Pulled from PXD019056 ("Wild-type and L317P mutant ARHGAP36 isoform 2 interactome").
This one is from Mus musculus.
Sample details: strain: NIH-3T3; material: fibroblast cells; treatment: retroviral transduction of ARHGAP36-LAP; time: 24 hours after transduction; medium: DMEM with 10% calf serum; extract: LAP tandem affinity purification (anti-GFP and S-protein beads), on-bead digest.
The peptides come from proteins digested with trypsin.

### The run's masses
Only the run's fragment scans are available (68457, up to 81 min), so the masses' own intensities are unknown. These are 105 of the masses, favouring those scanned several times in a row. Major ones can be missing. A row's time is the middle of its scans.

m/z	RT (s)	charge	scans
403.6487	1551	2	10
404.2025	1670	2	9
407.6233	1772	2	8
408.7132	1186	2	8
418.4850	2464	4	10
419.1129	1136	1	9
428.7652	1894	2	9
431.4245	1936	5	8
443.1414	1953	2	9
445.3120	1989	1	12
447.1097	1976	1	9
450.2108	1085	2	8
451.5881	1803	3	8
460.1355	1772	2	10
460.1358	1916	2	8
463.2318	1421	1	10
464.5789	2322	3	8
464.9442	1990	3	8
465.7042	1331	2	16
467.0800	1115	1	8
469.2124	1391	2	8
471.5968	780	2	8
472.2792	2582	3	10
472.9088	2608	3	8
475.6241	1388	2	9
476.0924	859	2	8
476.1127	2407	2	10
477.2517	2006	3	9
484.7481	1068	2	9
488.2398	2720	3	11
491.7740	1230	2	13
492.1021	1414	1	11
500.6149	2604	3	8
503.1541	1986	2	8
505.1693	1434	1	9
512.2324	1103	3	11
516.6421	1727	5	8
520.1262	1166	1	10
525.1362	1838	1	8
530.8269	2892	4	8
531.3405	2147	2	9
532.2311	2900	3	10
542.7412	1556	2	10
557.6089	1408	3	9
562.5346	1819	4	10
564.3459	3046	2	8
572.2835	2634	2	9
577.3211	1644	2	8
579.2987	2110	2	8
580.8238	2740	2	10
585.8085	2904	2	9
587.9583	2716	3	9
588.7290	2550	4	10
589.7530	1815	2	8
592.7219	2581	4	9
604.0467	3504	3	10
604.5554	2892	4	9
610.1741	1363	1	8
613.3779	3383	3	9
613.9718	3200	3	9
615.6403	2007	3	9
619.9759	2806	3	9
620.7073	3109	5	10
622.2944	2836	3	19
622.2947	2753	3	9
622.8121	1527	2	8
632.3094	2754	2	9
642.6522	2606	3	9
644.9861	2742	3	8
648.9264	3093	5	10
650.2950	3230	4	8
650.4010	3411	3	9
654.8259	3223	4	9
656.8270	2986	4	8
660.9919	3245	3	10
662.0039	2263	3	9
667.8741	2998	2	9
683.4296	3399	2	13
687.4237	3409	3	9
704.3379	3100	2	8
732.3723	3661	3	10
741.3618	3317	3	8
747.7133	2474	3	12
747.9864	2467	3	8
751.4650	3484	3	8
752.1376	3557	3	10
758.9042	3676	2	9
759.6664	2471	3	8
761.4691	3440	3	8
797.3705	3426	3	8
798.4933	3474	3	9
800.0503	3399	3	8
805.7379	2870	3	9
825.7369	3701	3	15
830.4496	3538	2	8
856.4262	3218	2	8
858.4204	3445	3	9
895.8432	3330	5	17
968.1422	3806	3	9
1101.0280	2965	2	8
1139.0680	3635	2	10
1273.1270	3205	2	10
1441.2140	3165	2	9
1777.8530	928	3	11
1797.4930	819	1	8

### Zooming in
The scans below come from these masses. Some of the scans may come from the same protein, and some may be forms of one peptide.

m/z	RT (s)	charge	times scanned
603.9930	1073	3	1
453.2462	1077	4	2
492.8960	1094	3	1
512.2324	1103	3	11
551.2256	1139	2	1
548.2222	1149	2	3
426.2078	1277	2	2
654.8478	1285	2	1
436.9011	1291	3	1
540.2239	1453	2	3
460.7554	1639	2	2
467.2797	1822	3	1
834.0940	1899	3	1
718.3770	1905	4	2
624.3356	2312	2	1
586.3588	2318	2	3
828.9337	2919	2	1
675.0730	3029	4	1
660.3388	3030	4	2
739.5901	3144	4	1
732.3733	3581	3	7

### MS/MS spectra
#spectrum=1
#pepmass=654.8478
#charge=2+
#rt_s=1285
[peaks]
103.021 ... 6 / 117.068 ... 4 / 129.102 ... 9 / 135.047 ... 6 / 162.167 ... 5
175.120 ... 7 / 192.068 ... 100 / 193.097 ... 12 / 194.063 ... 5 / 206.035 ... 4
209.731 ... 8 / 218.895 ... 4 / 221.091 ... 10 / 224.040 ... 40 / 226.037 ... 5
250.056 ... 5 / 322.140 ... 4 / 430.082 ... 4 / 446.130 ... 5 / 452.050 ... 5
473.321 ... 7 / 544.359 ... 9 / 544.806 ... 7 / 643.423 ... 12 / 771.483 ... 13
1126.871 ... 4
Top hit: GYTSEQVAAVKR
Probability: 0.99
Lower-ranked matches: none close
Protein: DnaJ homolog subfamily B member 12 (Dnajb12, Q9QYI4)
Peak assignments: 771.483 (y7); 643.423 (y6); 193.097 (a2); 221.091 (b2); 544.359 (y5); 473.321 (y4); 175.120 (y1); 544.806 (y10++); 322.140 (b3)

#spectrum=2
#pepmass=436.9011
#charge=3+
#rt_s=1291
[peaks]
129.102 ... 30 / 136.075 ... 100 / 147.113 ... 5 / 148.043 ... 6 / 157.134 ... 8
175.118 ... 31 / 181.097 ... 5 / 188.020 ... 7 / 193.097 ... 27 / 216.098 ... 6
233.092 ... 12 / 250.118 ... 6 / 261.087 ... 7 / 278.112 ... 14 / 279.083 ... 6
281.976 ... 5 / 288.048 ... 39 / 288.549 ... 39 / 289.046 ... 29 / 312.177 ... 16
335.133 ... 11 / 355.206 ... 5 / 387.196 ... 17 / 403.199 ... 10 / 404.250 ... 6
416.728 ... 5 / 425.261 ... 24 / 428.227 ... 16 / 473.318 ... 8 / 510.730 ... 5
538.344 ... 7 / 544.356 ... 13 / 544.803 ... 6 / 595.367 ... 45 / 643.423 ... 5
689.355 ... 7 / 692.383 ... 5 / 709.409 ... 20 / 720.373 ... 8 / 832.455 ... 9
Same neutral mass as scan 1, at another charge and at about the same time. Recurring here: scan 1's y1, y4, y5, y6 and y10++.
Top hit: GYTSEQVAAVKR
Probability: 0.90
Lower-ranked matches: none close
Protein: DnaJ homolog subfamily B member 12 (Dnajb12, Q9QYI4)
Peak assignments: 136.075 (imm. Y); 175.118 (y1); 193.097 (a2); 544.356 (y5); 473.318 (y4); 544.803 (y10++); 643.423 (y6)

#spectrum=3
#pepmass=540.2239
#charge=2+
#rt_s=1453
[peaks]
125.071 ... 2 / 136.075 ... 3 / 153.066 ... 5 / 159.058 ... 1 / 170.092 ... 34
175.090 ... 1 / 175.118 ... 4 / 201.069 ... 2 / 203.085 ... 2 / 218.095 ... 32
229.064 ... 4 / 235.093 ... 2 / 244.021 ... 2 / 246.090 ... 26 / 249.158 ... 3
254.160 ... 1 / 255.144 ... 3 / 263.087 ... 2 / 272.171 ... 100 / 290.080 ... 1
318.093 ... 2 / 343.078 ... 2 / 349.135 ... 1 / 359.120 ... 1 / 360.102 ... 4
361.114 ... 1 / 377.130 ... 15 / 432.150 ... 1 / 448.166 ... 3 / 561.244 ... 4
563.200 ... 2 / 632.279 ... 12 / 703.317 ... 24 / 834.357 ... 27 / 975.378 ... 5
Top hit: NMMAAC[+71.0371]DPR
Probability: 0.99
Lower-ranked matches: none close
Protein: Tubulin beta-5 chain (Tubb5, P99024) (or a close relative)
Peak assignments: 272.171 (y2); 218.095 (a2); 834.357 (y7); 246.090 (b2); 703.317 (y6); 377.130 (b3); 632.279 (y5); 561.244 (y4); 175.118 (y1); 229.064 (b2-NH3); 360.102 (b3-NH3); 448.166 (b4); 255.144 (y2-NH3); 263.087 (int MM); 203.085 (int MA); 235.093 (int MM-CO); 254.160 (y2-H2O); 290.080 (int C[+71.0371]D); 361.114 (int AC[+71.0371]D); 175.090 (int MA-CO); 359.120 (b3-H2O); 349.135 (a3)

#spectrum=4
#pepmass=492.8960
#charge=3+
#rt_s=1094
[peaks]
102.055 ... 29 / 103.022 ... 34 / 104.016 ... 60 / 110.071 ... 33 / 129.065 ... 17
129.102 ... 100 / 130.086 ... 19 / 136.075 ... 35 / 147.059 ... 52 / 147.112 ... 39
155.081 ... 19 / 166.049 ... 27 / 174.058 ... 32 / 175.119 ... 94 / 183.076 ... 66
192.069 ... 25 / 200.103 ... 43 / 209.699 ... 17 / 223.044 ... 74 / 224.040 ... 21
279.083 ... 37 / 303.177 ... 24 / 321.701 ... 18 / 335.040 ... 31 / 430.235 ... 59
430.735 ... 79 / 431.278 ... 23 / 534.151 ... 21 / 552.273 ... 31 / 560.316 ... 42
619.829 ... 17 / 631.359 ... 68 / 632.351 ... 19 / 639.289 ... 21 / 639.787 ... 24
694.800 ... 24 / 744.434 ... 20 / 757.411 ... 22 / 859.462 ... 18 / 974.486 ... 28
Top hit: AQC[+71.0371]EDDLAEKQR
Probability: 0.99
Lower-ranked matches: none close
Protein: Aspartyl/asparaginyl beta-hydroxylase (Asph, Q8BSY0)
Peak assignments: 175.119 (y1); 631.359 (y5); 183.076 (b2-NH3); 430.235 (y7++); 200.103 (b2); 560.316 (y4); 552.273 (y9++); 102.055 (imm. E); 974.486 (y8); 303.177 (y2); 694.800 (y11-NH3++); 639.787 (y10++ M+1); 431.278 (y3); 534.151 (int C[+71.0371]EDD); 639.289 (y10++); 744.434 (y6); 859.462 (y7)

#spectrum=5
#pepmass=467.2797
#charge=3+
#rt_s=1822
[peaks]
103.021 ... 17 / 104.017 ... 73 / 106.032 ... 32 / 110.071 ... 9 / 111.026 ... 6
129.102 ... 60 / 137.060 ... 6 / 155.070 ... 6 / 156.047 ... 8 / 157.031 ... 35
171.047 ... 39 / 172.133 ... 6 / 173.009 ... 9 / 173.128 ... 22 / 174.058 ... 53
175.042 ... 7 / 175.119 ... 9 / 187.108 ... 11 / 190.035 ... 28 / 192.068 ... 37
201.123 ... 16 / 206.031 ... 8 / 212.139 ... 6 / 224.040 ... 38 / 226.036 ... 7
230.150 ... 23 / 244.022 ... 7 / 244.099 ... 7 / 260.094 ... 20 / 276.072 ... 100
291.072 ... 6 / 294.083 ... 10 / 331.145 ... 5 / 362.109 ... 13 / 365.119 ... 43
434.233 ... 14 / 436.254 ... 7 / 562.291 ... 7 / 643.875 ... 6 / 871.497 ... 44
Top hit: LSVTKPVLQSATR
Probability: 0.90
Lower-ranked matches: none close
Protein: Cyclic AMP-dependent transcription factor ATF-6 alpha (Atf6, F6VAN0)
Peak assignments: 871.497 (y8); 173.128 (a2); 201.123 (b2); 434.233 (y4); 175.119 (y1); 436.254 (y8++); 562.291 (y5); 643.875 (y12++)

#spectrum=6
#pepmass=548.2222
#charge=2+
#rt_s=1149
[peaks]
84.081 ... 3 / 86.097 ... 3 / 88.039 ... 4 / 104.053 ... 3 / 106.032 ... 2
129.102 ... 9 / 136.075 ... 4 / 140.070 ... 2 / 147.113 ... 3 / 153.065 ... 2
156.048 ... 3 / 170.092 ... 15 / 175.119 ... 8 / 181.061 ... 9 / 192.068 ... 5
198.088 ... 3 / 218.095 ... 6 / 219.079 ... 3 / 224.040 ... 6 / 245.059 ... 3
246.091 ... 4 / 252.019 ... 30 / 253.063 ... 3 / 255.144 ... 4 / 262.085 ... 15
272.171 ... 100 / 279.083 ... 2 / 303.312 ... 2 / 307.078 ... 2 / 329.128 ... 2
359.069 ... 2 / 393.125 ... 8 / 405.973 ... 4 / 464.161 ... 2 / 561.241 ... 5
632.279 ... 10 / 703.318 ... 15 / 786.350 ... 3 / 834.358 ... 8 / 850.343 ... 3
Compared with scan 3, the neutral mass is about 16.00 Da heavier. Shared peaks include scan 3's y1, y2, y4, y5, y6 and y7. Moved by the same mass: that scan's b2 to 262.085, b3 to 393.125, b4 to 464.161.
Top hit: NM[+15.9949]MAAC[+71.0371]DPR
Probability: 0.99
Lower-ranked matches: none close
Protein: Tubulin beta-5 chain (Tubb5, P99024) (or a close relative)
Peak assignments: 272.171 (y2); 703.318 (y6); 262.085 (b2); 632.279 (y5); 175.119 (y1); 834.358 (y7); 393.125 (b3); 218.095 (int AC[+71.0371]-CO); 561.241 (y4); 88.039 (imm. D); 246.091 (int AC[+71.0371]); 255.144 (y2-NH3); 245.059 (b2-NH3); 104.053 (imm. M); 198.088 (b2-CH4SO); 279.083 (int M[+15.9949]M); 329.128 (b3-CH4SO); 464.161 (b4)

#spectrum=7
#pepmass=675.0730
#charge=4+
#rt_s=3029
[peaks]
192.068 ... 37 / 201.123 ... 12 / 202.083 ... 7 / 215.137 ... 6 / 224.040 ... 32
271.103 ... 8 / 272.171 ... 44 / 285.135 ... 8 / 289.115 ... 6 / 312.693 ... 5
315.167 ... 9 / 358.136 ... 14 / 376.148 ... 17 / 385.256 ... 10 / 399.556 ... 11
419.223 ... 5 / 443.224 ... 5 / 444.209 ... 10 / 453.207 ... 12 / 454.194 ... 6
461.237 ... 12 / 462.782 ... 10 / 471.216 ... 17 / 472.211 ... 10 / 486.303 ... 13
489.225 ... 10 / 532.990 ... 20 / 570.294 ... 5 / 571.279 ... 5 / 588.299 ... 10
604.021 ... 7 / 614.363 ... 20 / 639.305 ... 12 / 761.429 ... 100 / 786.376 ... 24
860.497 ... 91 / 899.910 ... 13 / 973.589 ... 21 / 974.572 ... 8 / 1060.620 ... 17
Top hit: SIEYC[+71.0371]DVDHRLPGNQIFGYGQSK
Probability: 0.90
Lower-ranked matches: none close
Protein: RNA binding motif protein 6 (Rbm6, S4R1W5)
Peak assignments: 786.376 (y7); 899.910 (b15++); 639.305 (y6); 201.123 (b2); 419.223 (y4); 571.279 (y10++)
Likely interfering peptide: SSNSLVFQTLPR, charge 2, m/z 674.86; its peaks: 272.171 (y2); 289.115 (b3); 376.148 (b4); 385.256 (y3); 486.303 (y4); 489.225 (b5); 588.299 (b6); 614.363 (y5); 761.429 (y6); 860.497 (y7)

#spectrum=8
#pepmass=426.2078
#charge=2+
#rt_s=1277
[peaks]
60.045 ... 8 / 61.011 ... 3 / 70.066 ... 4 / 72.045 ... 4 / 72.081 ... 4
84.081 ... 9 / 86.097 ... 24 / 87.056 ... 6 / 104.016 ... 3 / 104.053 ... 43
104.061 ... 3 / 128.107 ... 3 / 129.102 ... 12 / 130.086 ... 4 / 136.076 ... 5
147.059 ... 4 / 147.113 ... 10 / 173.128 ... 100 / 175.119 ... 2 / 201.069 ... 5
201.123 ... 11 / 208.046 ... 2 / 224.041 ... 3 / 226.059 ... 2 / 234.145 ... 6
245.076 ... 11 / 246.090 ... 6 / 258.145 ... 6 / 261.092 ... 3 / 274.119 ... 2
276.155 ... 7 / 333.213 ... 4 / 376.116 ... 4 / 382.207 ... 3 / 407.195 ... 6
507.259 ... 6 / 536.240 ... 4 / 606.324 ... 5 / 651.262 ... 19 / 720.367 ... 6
Top hit: MNVC[+71.0371]VSK
Probability: 0.99
Lower-ranked matches: none close
Protein: Heterogeneous nuclear ribonucleoprotein L (Hnrnpl, Q8R081)
Peak assignments: 104.053 (imm. M); 129.102 (y1-H2O); 147.113 (y1); 84.081 (imm. K-NH3); 60.045 (imm. S); 234.145 (y2); 87.056 (imm. N); 507.259 (y4); 246.090 (b2); 720.367 (y6); 606.324 (y5); 130.086 (y1-NH3); 72.081 (imm. V); 333.213 (y3)

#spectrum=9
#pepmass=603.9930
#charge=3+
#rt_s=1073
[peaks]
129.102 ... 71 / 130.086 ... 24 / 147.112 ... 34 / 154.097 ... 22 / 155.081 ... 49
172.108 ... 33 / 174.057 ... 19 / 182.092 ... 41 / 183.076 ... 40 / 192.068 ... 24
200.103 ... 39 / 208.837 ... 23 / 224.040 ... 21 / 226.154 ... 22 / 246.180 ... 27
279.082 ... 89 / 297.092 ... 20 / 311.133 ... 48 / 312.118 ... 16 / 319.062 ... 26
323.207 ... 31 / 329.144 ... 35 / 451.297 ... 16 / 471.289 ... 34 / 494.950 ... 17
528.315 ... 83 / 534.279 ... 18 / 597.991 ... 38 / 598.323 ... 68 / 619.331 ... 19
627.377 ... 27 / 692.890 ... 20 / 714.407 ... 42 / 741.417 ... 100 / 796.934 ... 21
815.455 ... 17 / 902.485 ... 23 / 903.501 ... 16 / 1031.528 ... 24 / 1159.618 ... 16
Top hit: QAEPPKKESTSVGPQVK
Probability: 0.99
Lower-ranked matches: none close
Protein: Zinc finger CCCH domain-containing protein 18 (Zc3h18, Q0P678)
Peak assignments: 741.417 (y14++); 528.315 (y5); 129.102 (y1-H2O); 598.323 (precursor-NH3+++); 155.081 (int GP); 311.133 (b3-H2O); 714.407 (y7); 182.092 (b2-H2O); 183.076 (b2-NH3); 200.103 (b2); 597.991 (precursor-H2O+++); 329.144 (b3); 471.289 (y4); 147.112 (y1); 172.108 (a2); 323.207 (int PPK); 627.377 (y6); 246.180 (y2); 1031.528 (y10); 130.086 (y1-NH3); 902.485 (y9); 226.154 (int PK); 796.934 (y15-H2O++); 692.890 (y13++); 815.455 (y8); 451.297 (int PPKK); 312.118 (b3-NH3); 1159.618 (y11)

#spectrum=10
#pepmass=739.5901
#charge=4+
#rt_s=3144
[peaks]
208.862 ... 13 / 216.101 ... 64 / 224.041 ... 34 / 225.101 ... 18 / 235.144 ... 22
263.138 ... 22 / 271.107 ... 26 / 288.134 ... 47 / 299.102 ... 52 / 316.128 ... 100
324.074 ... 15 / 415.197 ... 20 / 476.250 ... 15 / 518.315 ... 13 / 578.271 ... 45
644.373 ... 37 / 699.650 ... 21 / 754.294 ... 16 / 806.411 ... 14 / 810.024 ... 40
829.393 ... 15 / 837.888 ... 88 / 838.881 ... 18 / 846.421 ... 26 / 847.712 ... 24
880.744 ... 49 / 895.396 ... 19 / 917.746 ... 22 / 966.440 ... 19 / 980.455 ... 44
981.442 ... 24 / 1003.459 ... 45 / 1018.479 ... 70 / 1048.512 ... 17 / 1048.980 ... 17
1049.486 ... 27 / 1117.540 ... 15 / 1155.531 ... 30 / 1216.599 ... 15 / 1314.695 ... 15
Top hit: WEVISDEHGIDPTGTYHGDSDLQLDR
Probability: 0.90
Lower-ranked matches: none close
Protein: Tubulin beta-5 chain (Tubb5, P99024)
Peak assignments: 316.128 (b2); 837.888 (y15++); 1018.479 (y9); 880.744 (y24+++); 288.134 (a2); 578.271 (y10++); 980.455 (y18++); 810.024 (y22+++); 644.373 (y5); 1155.531 (y10); 1049.486 (y19++ M+1); 846.421 (y7); 847.712 (y23+++); 699.650 (y19+++); 415.197 (b3); 895.396 (y16++); 1048.980 (y19++); 829.393 (y7-NH3)

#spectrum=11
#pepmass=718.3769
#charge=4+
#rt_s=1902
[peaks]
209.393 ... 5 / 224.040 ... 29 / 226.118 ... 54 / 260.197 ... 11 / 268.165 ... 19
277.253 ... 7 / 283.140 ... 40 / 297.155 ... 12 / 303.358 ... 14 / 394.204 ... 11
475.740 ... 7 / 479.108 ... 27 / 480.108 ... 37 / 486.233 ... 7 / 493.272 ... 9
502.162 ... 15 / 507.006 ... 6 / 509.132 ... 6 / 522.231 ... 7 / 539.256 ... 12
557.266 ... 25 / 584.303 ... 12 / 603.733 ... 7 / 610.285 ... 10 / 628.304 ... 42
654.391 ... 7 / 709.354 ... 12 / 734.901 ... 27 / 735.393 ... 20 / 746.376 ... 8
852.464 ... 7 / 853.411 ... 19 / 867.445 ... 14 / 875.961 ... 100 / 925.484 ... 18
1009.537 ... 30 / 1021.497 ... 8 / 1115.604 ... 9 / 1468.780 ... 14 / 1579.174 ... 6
Top hit: ASQQAAAPQPAVPGQPQQGSFVAHKEIK
Probability: 0.90
Lower-ranked matches: none close
Protein: Zinc finger CCCH domain-containing protein 18 (Zc3h18, Q0P678)
Peak assignments: 875.961 (y16++); 226.118 (int PQ); 628.304 (b7); 283.140 (int PGQ); 1009.537 (y19++); 734.901 (y13++); 557.266 (b6); 268.165 (int PAV); 853.411 (b9); 925.484 (y17++); 1468.780 (y13); 867.445 (y16-NH3++); 539.256 (b6-H2O); 584.303 (y16+++); 297.155 (int APQ); 260.197 (y2); 394.204 (int APQP); 610.285 (b7-H2O); 1115.604 (y10); 493.272 (int PQPAV); 1021.497 (b11); 486.233 (b5); 654.391 (y5)

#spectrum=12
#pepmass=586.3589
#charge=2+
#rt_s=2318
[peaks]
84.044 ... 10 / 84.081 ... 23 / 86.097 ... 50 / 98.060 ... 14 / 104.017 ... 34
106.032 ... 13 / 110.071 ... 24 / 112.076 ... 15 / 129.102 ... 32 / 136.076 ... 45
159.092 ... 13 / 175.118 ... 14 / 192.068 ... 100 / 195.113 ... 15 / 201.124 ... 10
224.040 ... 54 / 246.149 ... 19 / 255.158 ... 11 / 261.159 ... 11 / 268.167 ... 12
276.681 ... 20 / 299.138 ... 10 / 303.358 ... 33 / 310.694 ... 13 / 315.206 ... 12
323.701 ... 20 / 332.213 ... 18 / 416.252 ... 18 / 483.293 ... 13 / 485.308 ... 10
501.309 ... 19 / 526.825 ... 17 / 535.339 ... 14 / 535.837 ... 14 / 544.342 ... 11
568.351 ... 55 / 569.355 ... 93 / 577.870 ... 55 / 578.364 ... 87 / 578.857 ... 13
Top hit: no reliable match

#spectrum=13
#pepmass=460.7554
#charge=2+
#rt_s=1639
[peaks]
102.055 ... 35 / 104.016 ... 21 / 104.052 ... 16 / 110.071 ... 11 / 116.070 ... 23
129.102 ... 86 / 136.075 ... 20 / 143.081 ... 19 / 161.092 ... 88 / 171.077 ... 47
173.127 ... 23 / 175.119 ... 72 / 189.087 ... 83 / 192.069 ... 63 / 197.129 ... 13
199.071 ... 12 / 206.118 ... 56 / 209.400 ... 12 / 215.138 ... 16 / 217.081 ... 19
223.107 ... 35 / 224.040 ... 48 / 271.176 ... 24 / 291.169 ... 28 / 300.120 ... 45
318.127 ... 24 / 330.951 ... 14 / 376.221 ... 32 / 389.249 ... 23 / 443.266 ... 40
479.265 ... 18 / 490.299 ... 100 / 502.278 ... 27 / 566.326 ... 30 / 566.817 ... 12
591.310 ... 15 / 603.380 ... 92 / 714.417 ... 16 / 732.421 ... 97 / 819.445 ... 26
Top hit: TSELTTLR
Probability: 0.99
Lower-ranked matches: none close
Protein: Signal-induced proliferation-associated 1-like protein 2 (Sipa1l2, Q80TE4)
Peak assignments: 490.299 (y4); 732.421 (y6); 603.380 (y5); 161.092 (a2); 189.087 (b2); 175.119 (y1); 171.077 (b2-H2O); 300.120 (b3-H2O); 102.055 (imm. E); 819.445 (y7); 318.127 (b3); 271.176 (y2-NH3); 389.249 (y3); 217.081 (int SE); 215.138 (int LT); 714.417 (y6-H2O); 197.129 (int LT-H2O); 199.071 (int SE-H2O)

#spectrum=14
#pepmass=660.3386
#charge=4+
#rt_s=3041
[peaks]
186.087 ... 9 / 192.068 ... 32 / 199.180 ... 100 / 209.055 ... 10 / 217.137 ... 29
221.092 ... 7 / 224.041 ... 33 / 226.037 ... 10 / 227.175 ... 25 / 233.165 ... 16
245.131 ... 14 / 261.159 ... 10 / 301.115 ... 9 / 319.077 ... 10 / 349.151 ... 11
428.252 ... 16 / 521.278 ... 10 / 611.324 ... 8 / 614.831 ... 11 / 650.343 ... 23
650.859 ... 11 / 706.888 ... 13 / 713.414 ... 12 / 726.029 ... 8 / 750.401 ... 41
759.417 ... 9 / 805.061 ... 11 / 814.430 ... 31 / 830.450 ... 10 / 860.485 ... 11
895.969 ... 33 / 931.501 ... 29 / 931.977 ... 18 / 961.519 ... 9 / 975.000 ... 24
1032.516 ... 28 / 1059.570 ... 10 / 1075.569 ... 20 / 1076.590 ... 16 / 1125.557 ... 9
Top hit: LIYGQDSAYQSIAHYRPISNVSR
Probability: 0.90
Lower-ranked matches: none close
Protein: Emerin (Emd, O08579)
Peak assignments: 199.180 (a2); 750.401 (y13++); 895.969 (y15++); 814.430 (y14++); 931.501 (y16++); 1032.516 (y18++); 227.175 (b2); 975.000 (y17++); 650.343 (y11++); 706.888 (y12++); 614.831 (y10++); 349.151 (int YGQ); 186.087 (int GQ); 301.115 (int GQD); 221.092 (int YG)

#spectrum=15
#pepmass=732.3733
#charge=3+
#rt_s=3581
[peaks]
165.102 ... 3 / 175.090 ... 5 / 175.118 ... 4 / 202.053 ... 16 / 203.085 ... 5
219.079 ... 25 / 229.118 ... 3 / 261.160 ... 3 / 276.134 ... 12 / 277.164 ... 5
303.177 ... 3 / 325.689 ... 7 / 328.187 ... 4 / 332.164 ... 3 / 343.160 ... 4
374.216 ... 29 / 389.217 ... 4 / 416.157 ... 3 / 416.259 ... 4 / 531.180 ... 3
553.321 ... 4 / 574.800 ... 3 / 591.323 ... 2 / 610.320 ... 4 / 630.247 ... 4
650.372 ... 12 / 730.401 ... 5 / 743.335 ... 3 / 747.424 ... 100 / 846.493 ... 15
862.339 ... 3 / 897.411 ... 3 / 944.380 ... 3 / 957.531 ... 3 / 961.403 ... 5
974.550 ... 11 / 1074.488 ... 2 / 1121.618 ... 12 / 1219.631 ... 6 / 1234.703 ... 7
Top hit: not identified

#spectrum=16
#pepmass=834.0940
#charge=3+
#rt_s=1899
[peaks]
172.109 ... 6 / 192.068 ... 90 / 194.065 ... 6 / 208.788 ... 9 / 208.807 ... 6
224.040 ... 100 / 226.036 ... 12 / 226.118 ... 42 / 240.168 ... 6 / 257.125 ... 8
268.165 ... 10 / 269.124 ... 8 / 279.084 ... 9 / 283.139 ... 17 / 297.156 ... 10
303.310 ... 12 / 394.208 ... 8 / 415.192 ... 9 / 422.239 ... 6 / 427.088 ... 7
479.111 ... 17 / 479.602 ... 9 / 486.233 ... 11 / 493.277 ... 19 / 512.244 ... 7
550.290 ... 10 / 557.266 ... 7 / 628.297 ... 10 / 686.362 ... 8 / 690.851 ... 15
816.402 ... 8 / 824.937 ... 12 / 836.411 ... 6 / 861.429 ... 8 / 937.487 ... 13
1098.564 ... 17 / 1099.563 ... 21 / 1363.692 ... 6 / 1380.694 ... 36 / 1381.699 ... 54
Against scan 11, this peptide measures about 370.22 Da lighter. Recurring here: that scan's b5, b6 and b7. Moved by the same mass, divided by the ion's charge: scan 11's y13 to 1098.564 (y10 here), y16++ to 690.851 (y13++ here).
Top hit: ASQQAAAPQPAVPGQPQQGSFVAHK
Probability: 0.90
Lower-ranked matches: none close
Protein: Zinc finger CCCH domain-containing protein 18 (Zc3h18, Q0P678)
Peak assignments: 1381.699 (y13 M+1); 1380.694 (y13); 1099.563 (y10 M+1); 1098.564 (y10); 690.851 (y13++); 486.233 (b5); 628.297 (b7); 415.192 (b4); 269.124 (b3-H2O); 557.266 (b6)

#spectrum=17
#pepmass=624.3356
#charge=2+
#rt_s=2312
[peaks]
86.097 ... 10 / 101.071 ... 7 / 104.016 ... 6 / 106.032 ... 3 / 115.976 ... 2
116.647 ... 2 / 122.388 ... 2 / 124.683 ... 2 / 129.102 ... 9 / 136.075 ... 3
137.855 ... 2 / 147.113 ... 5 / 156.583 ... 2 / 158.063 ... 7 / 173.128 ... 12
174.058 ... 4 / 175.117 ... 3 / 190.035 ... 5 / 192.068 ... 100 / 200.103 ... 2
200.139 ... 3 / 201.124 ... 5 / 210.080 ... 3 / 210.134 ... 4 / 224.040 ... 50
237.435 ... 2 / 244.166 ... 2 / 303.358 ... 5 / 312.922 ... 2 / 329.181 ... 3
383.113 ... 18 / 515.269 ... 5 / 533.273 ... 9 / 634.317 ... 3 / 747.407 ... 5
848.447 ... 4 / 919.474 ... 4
Top hit: SIQATLTPSAMK
Probability: 0.99
Lower-ranked matches: none close
Protein: Mitogen-activated protein kinase 6 (Mapk6, Q61532)
Peak assignments: 173.128 (a2); 86.097 (imm. L/I); 533.273 (y5); 129.102 (y1-H2O); 101.071 (imm. Q); 201.124 (b2); 147.113 (y1); 515.269 (y5-H2O); 747.407 (y7); 848.447 (y8); 919.474 (y9); 329.181 (b3); 634.317 (y6)

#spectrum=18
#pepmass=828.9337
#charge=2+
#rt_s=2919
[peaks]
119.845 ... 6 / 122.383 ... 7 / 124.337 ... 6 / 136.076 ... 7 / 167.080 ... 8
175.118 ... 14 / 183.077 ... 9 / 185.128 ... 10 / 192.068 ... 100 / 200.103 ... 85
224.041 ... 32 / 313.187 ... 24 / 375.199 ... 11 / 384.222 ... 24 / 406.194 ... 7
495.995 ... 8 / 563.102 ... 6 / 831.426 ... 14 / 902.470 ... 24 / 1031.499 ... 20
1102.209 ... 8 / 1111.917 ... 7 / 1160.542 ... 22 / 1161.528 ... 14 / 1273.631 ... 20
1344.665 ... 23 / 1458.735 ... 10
Top hit: AQIALEEASQQLAER
Probability: 0.99
Lower-ranked matches: none close
Protein: Mitogen-activated protein kinase 6 (Mapk6, Q61532)
Peak assignments: 200.103 (b2); 384.222 (b4); 313.187 (b3); 902.470 (y8); 1344.665 (y12); 1160.542 (y10); 1031.499 (y9); 1273.631 (y11); 175.118 (y1); 831.426 (y7); 375.199 (y3); 185.128 (int IA); 183.077 (b2-NH3)

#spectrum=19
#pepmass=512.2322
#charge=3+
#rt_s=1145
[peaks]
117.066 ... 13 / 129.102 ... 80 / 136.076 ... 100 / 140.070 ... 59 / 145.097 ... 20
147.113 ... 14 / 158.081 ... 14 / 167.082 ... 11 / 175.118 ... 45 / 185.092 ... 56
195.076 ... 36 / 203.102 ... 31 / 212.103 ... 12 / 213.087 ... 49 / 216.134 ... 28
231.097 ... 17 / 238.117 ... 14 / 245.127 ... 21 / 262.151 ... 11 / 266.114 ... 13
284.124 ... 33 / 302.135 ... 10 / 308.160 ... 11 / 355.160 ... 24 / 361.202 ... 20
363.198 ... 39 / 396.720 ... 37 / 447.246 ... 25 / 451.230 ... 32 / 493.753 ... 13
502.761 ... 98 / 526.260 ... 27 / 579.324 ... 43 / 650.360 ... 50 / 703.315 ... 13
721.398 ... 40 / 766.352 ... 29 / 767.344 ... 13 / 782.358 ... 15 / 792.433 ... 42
Top hit: unassigned
Some peaks fit a peptide that may have been co-isolated: ETAAAKFER, charge 2, m/z 511.77; its peaks: 175.118 (y1); 231.097 (b2); 302.135 (b3); 451.230 (y3); 579.324 (y4); 650.360 (y5); 721.398 (y6); 792.433 (y7)

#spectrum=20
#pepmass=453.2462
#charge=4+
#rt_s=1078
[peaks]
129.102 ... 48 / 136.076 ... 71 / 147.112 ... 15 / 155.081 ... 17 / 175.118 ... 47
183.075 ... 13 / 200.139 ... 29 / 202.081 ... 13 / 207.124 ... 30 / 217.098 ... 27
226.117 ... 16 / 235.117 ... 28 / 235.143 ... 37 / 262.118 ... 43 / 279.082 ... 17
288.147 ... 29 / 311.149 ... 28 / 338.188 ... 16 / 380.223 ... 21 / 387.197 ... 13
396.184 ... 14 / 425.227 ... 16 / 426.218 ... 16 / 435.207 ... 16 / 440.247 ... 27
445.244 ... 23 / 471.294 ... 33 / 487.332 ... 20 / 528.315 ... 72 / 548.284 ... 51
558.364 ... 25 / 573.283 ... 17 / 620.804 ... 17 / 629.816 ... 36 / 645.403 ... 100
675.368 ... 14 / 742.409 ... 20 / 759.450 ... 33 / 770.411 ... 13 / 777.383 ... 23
Same neutral mass as scan 9, in a different charge state and at about the same time. Shared peaks include that scan's y1, y4 and y5.
Top hit: QAEPPKKESTSVGPQVK
Probability: 0.60
Lower-ranked matches: none close
Protein: Zinc finger CCCH domain-containing protein 18 (Zc3h18, Q0P678), if the peptide is right
Peak assignments: 528.315 (y5); 129.102 (y1-H2O); 471.294 (y4); 147.112 (y1); 183.075 (b2-NH3)

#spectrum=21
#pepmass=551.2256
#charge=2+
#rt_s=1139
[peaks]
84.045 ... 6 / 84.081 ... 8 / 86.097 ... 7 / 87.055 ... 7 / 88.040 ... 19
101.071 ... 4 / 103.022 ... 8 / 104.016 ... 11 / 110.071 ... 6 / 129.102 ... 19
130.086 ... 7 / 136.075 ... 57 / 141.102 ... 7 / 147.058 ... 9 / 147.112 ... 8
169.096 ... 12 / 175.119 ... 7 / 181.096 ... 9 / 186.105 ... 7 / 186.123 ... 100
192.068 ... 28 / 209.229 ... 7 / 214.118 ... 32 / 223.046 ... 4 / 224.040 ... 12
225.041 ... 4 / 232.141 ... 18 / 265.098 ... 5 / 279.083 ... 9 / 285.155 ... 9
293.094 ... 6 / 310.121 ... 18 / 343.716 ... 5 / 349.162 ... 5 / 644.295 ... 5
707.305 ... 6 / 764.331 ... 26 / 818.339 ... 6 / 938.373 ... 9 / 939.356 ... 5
Top hit: YC[+71.0371]GSC[+71.0371]VDGR
Probability: 0.99
Lower-ranked matches: none close
Protein: CCN family member 1 (Ccn1, P18406)
Peak assignments: 136.075 (imm. Y); 764.331 (y7); 88.040 (imm. D); 310.121 (a2); 232.141 (y2); 938.373 (y8); 175.119 (y1); 707.305 (y6)

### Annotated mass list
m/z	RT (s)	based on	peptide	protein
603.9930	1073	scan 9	QAEPPKKESTSVGPQVK	Zc3h18
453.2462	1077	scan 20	QAEPPKKESTSVGPQVK (uncertain)	Zc3h18, if the peptide is right
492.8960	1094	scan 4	AQC[+71.0371]EDDLAEKQR	Asph
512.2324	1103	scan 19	unassigned	-
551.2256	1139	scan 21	YC[+71.0371]GSC[+71.0371]VDGR	Ccn1
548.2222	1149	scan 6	NM[+15.9949]MAAC[+71.0371]DPR	Tubb5 (or a close relative)
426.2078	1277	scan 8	MNVC[+71.0371]VSK	Hnrnpl
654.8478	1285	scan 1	GYTSEQVAAVKR	Dnajb12
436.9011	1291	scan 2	GYTSEQVAAVKR	Dnajb12
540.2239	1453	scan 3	NMMAAC[+71.0371]DPR	Tubb5 (or a close relative)
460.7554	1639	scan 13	TSELTTLR	Sipa1l2
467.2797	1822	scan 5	LSVTKPVLQSATR	Atf6
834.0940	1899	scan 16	ASQQAAAPQPAVPGQPQQGSFVAHK	Zc3h18
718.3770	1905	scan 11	ASQQAAAPQPAVPGQPQQGSFVAHKEIK	Zc3h18
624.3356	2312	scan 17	SIQATLTPSAMK	Mapk6
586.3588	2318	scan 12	unassigned	-
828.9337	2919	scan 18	AQIALEEASQQLAER	Mapk6
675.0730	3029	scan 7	SIEYC[+71.0371]DVDHRLPGNQIFGYGQSK	Rbm6
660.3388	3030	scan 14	LIYGQDSAYQSIAHYRPISNVSR	Emd
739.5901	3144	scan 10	WEVISDEHGIDPTGTYHGDSDLQLDR	Tubb5
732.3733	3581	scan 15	unassigned	-

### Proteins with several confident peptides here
- Scans 3, 6 and 10: 2 peptides of Tubulin beta-5 chain (Tubb5, P99024). These scans cover residues 21-46 and 298-306 of its 444 residues. 1 of the peptides could also come from a close relative.
- Scans 9, 11 and 16: 3 peptides of Zinc finger CCCH domain-containing protein 18 (Zc3h18, Q0P678). These scans cover residues 490-506 and 786-813 of its 948 residues. Scan 20 may belong here too.
- Scans 17 and 18: 2 peptides of Mitogen-activated protein kinase 6 (Mapk6, Q61532). These scans cover residues 503-517 and 691-702 of its 720 residues.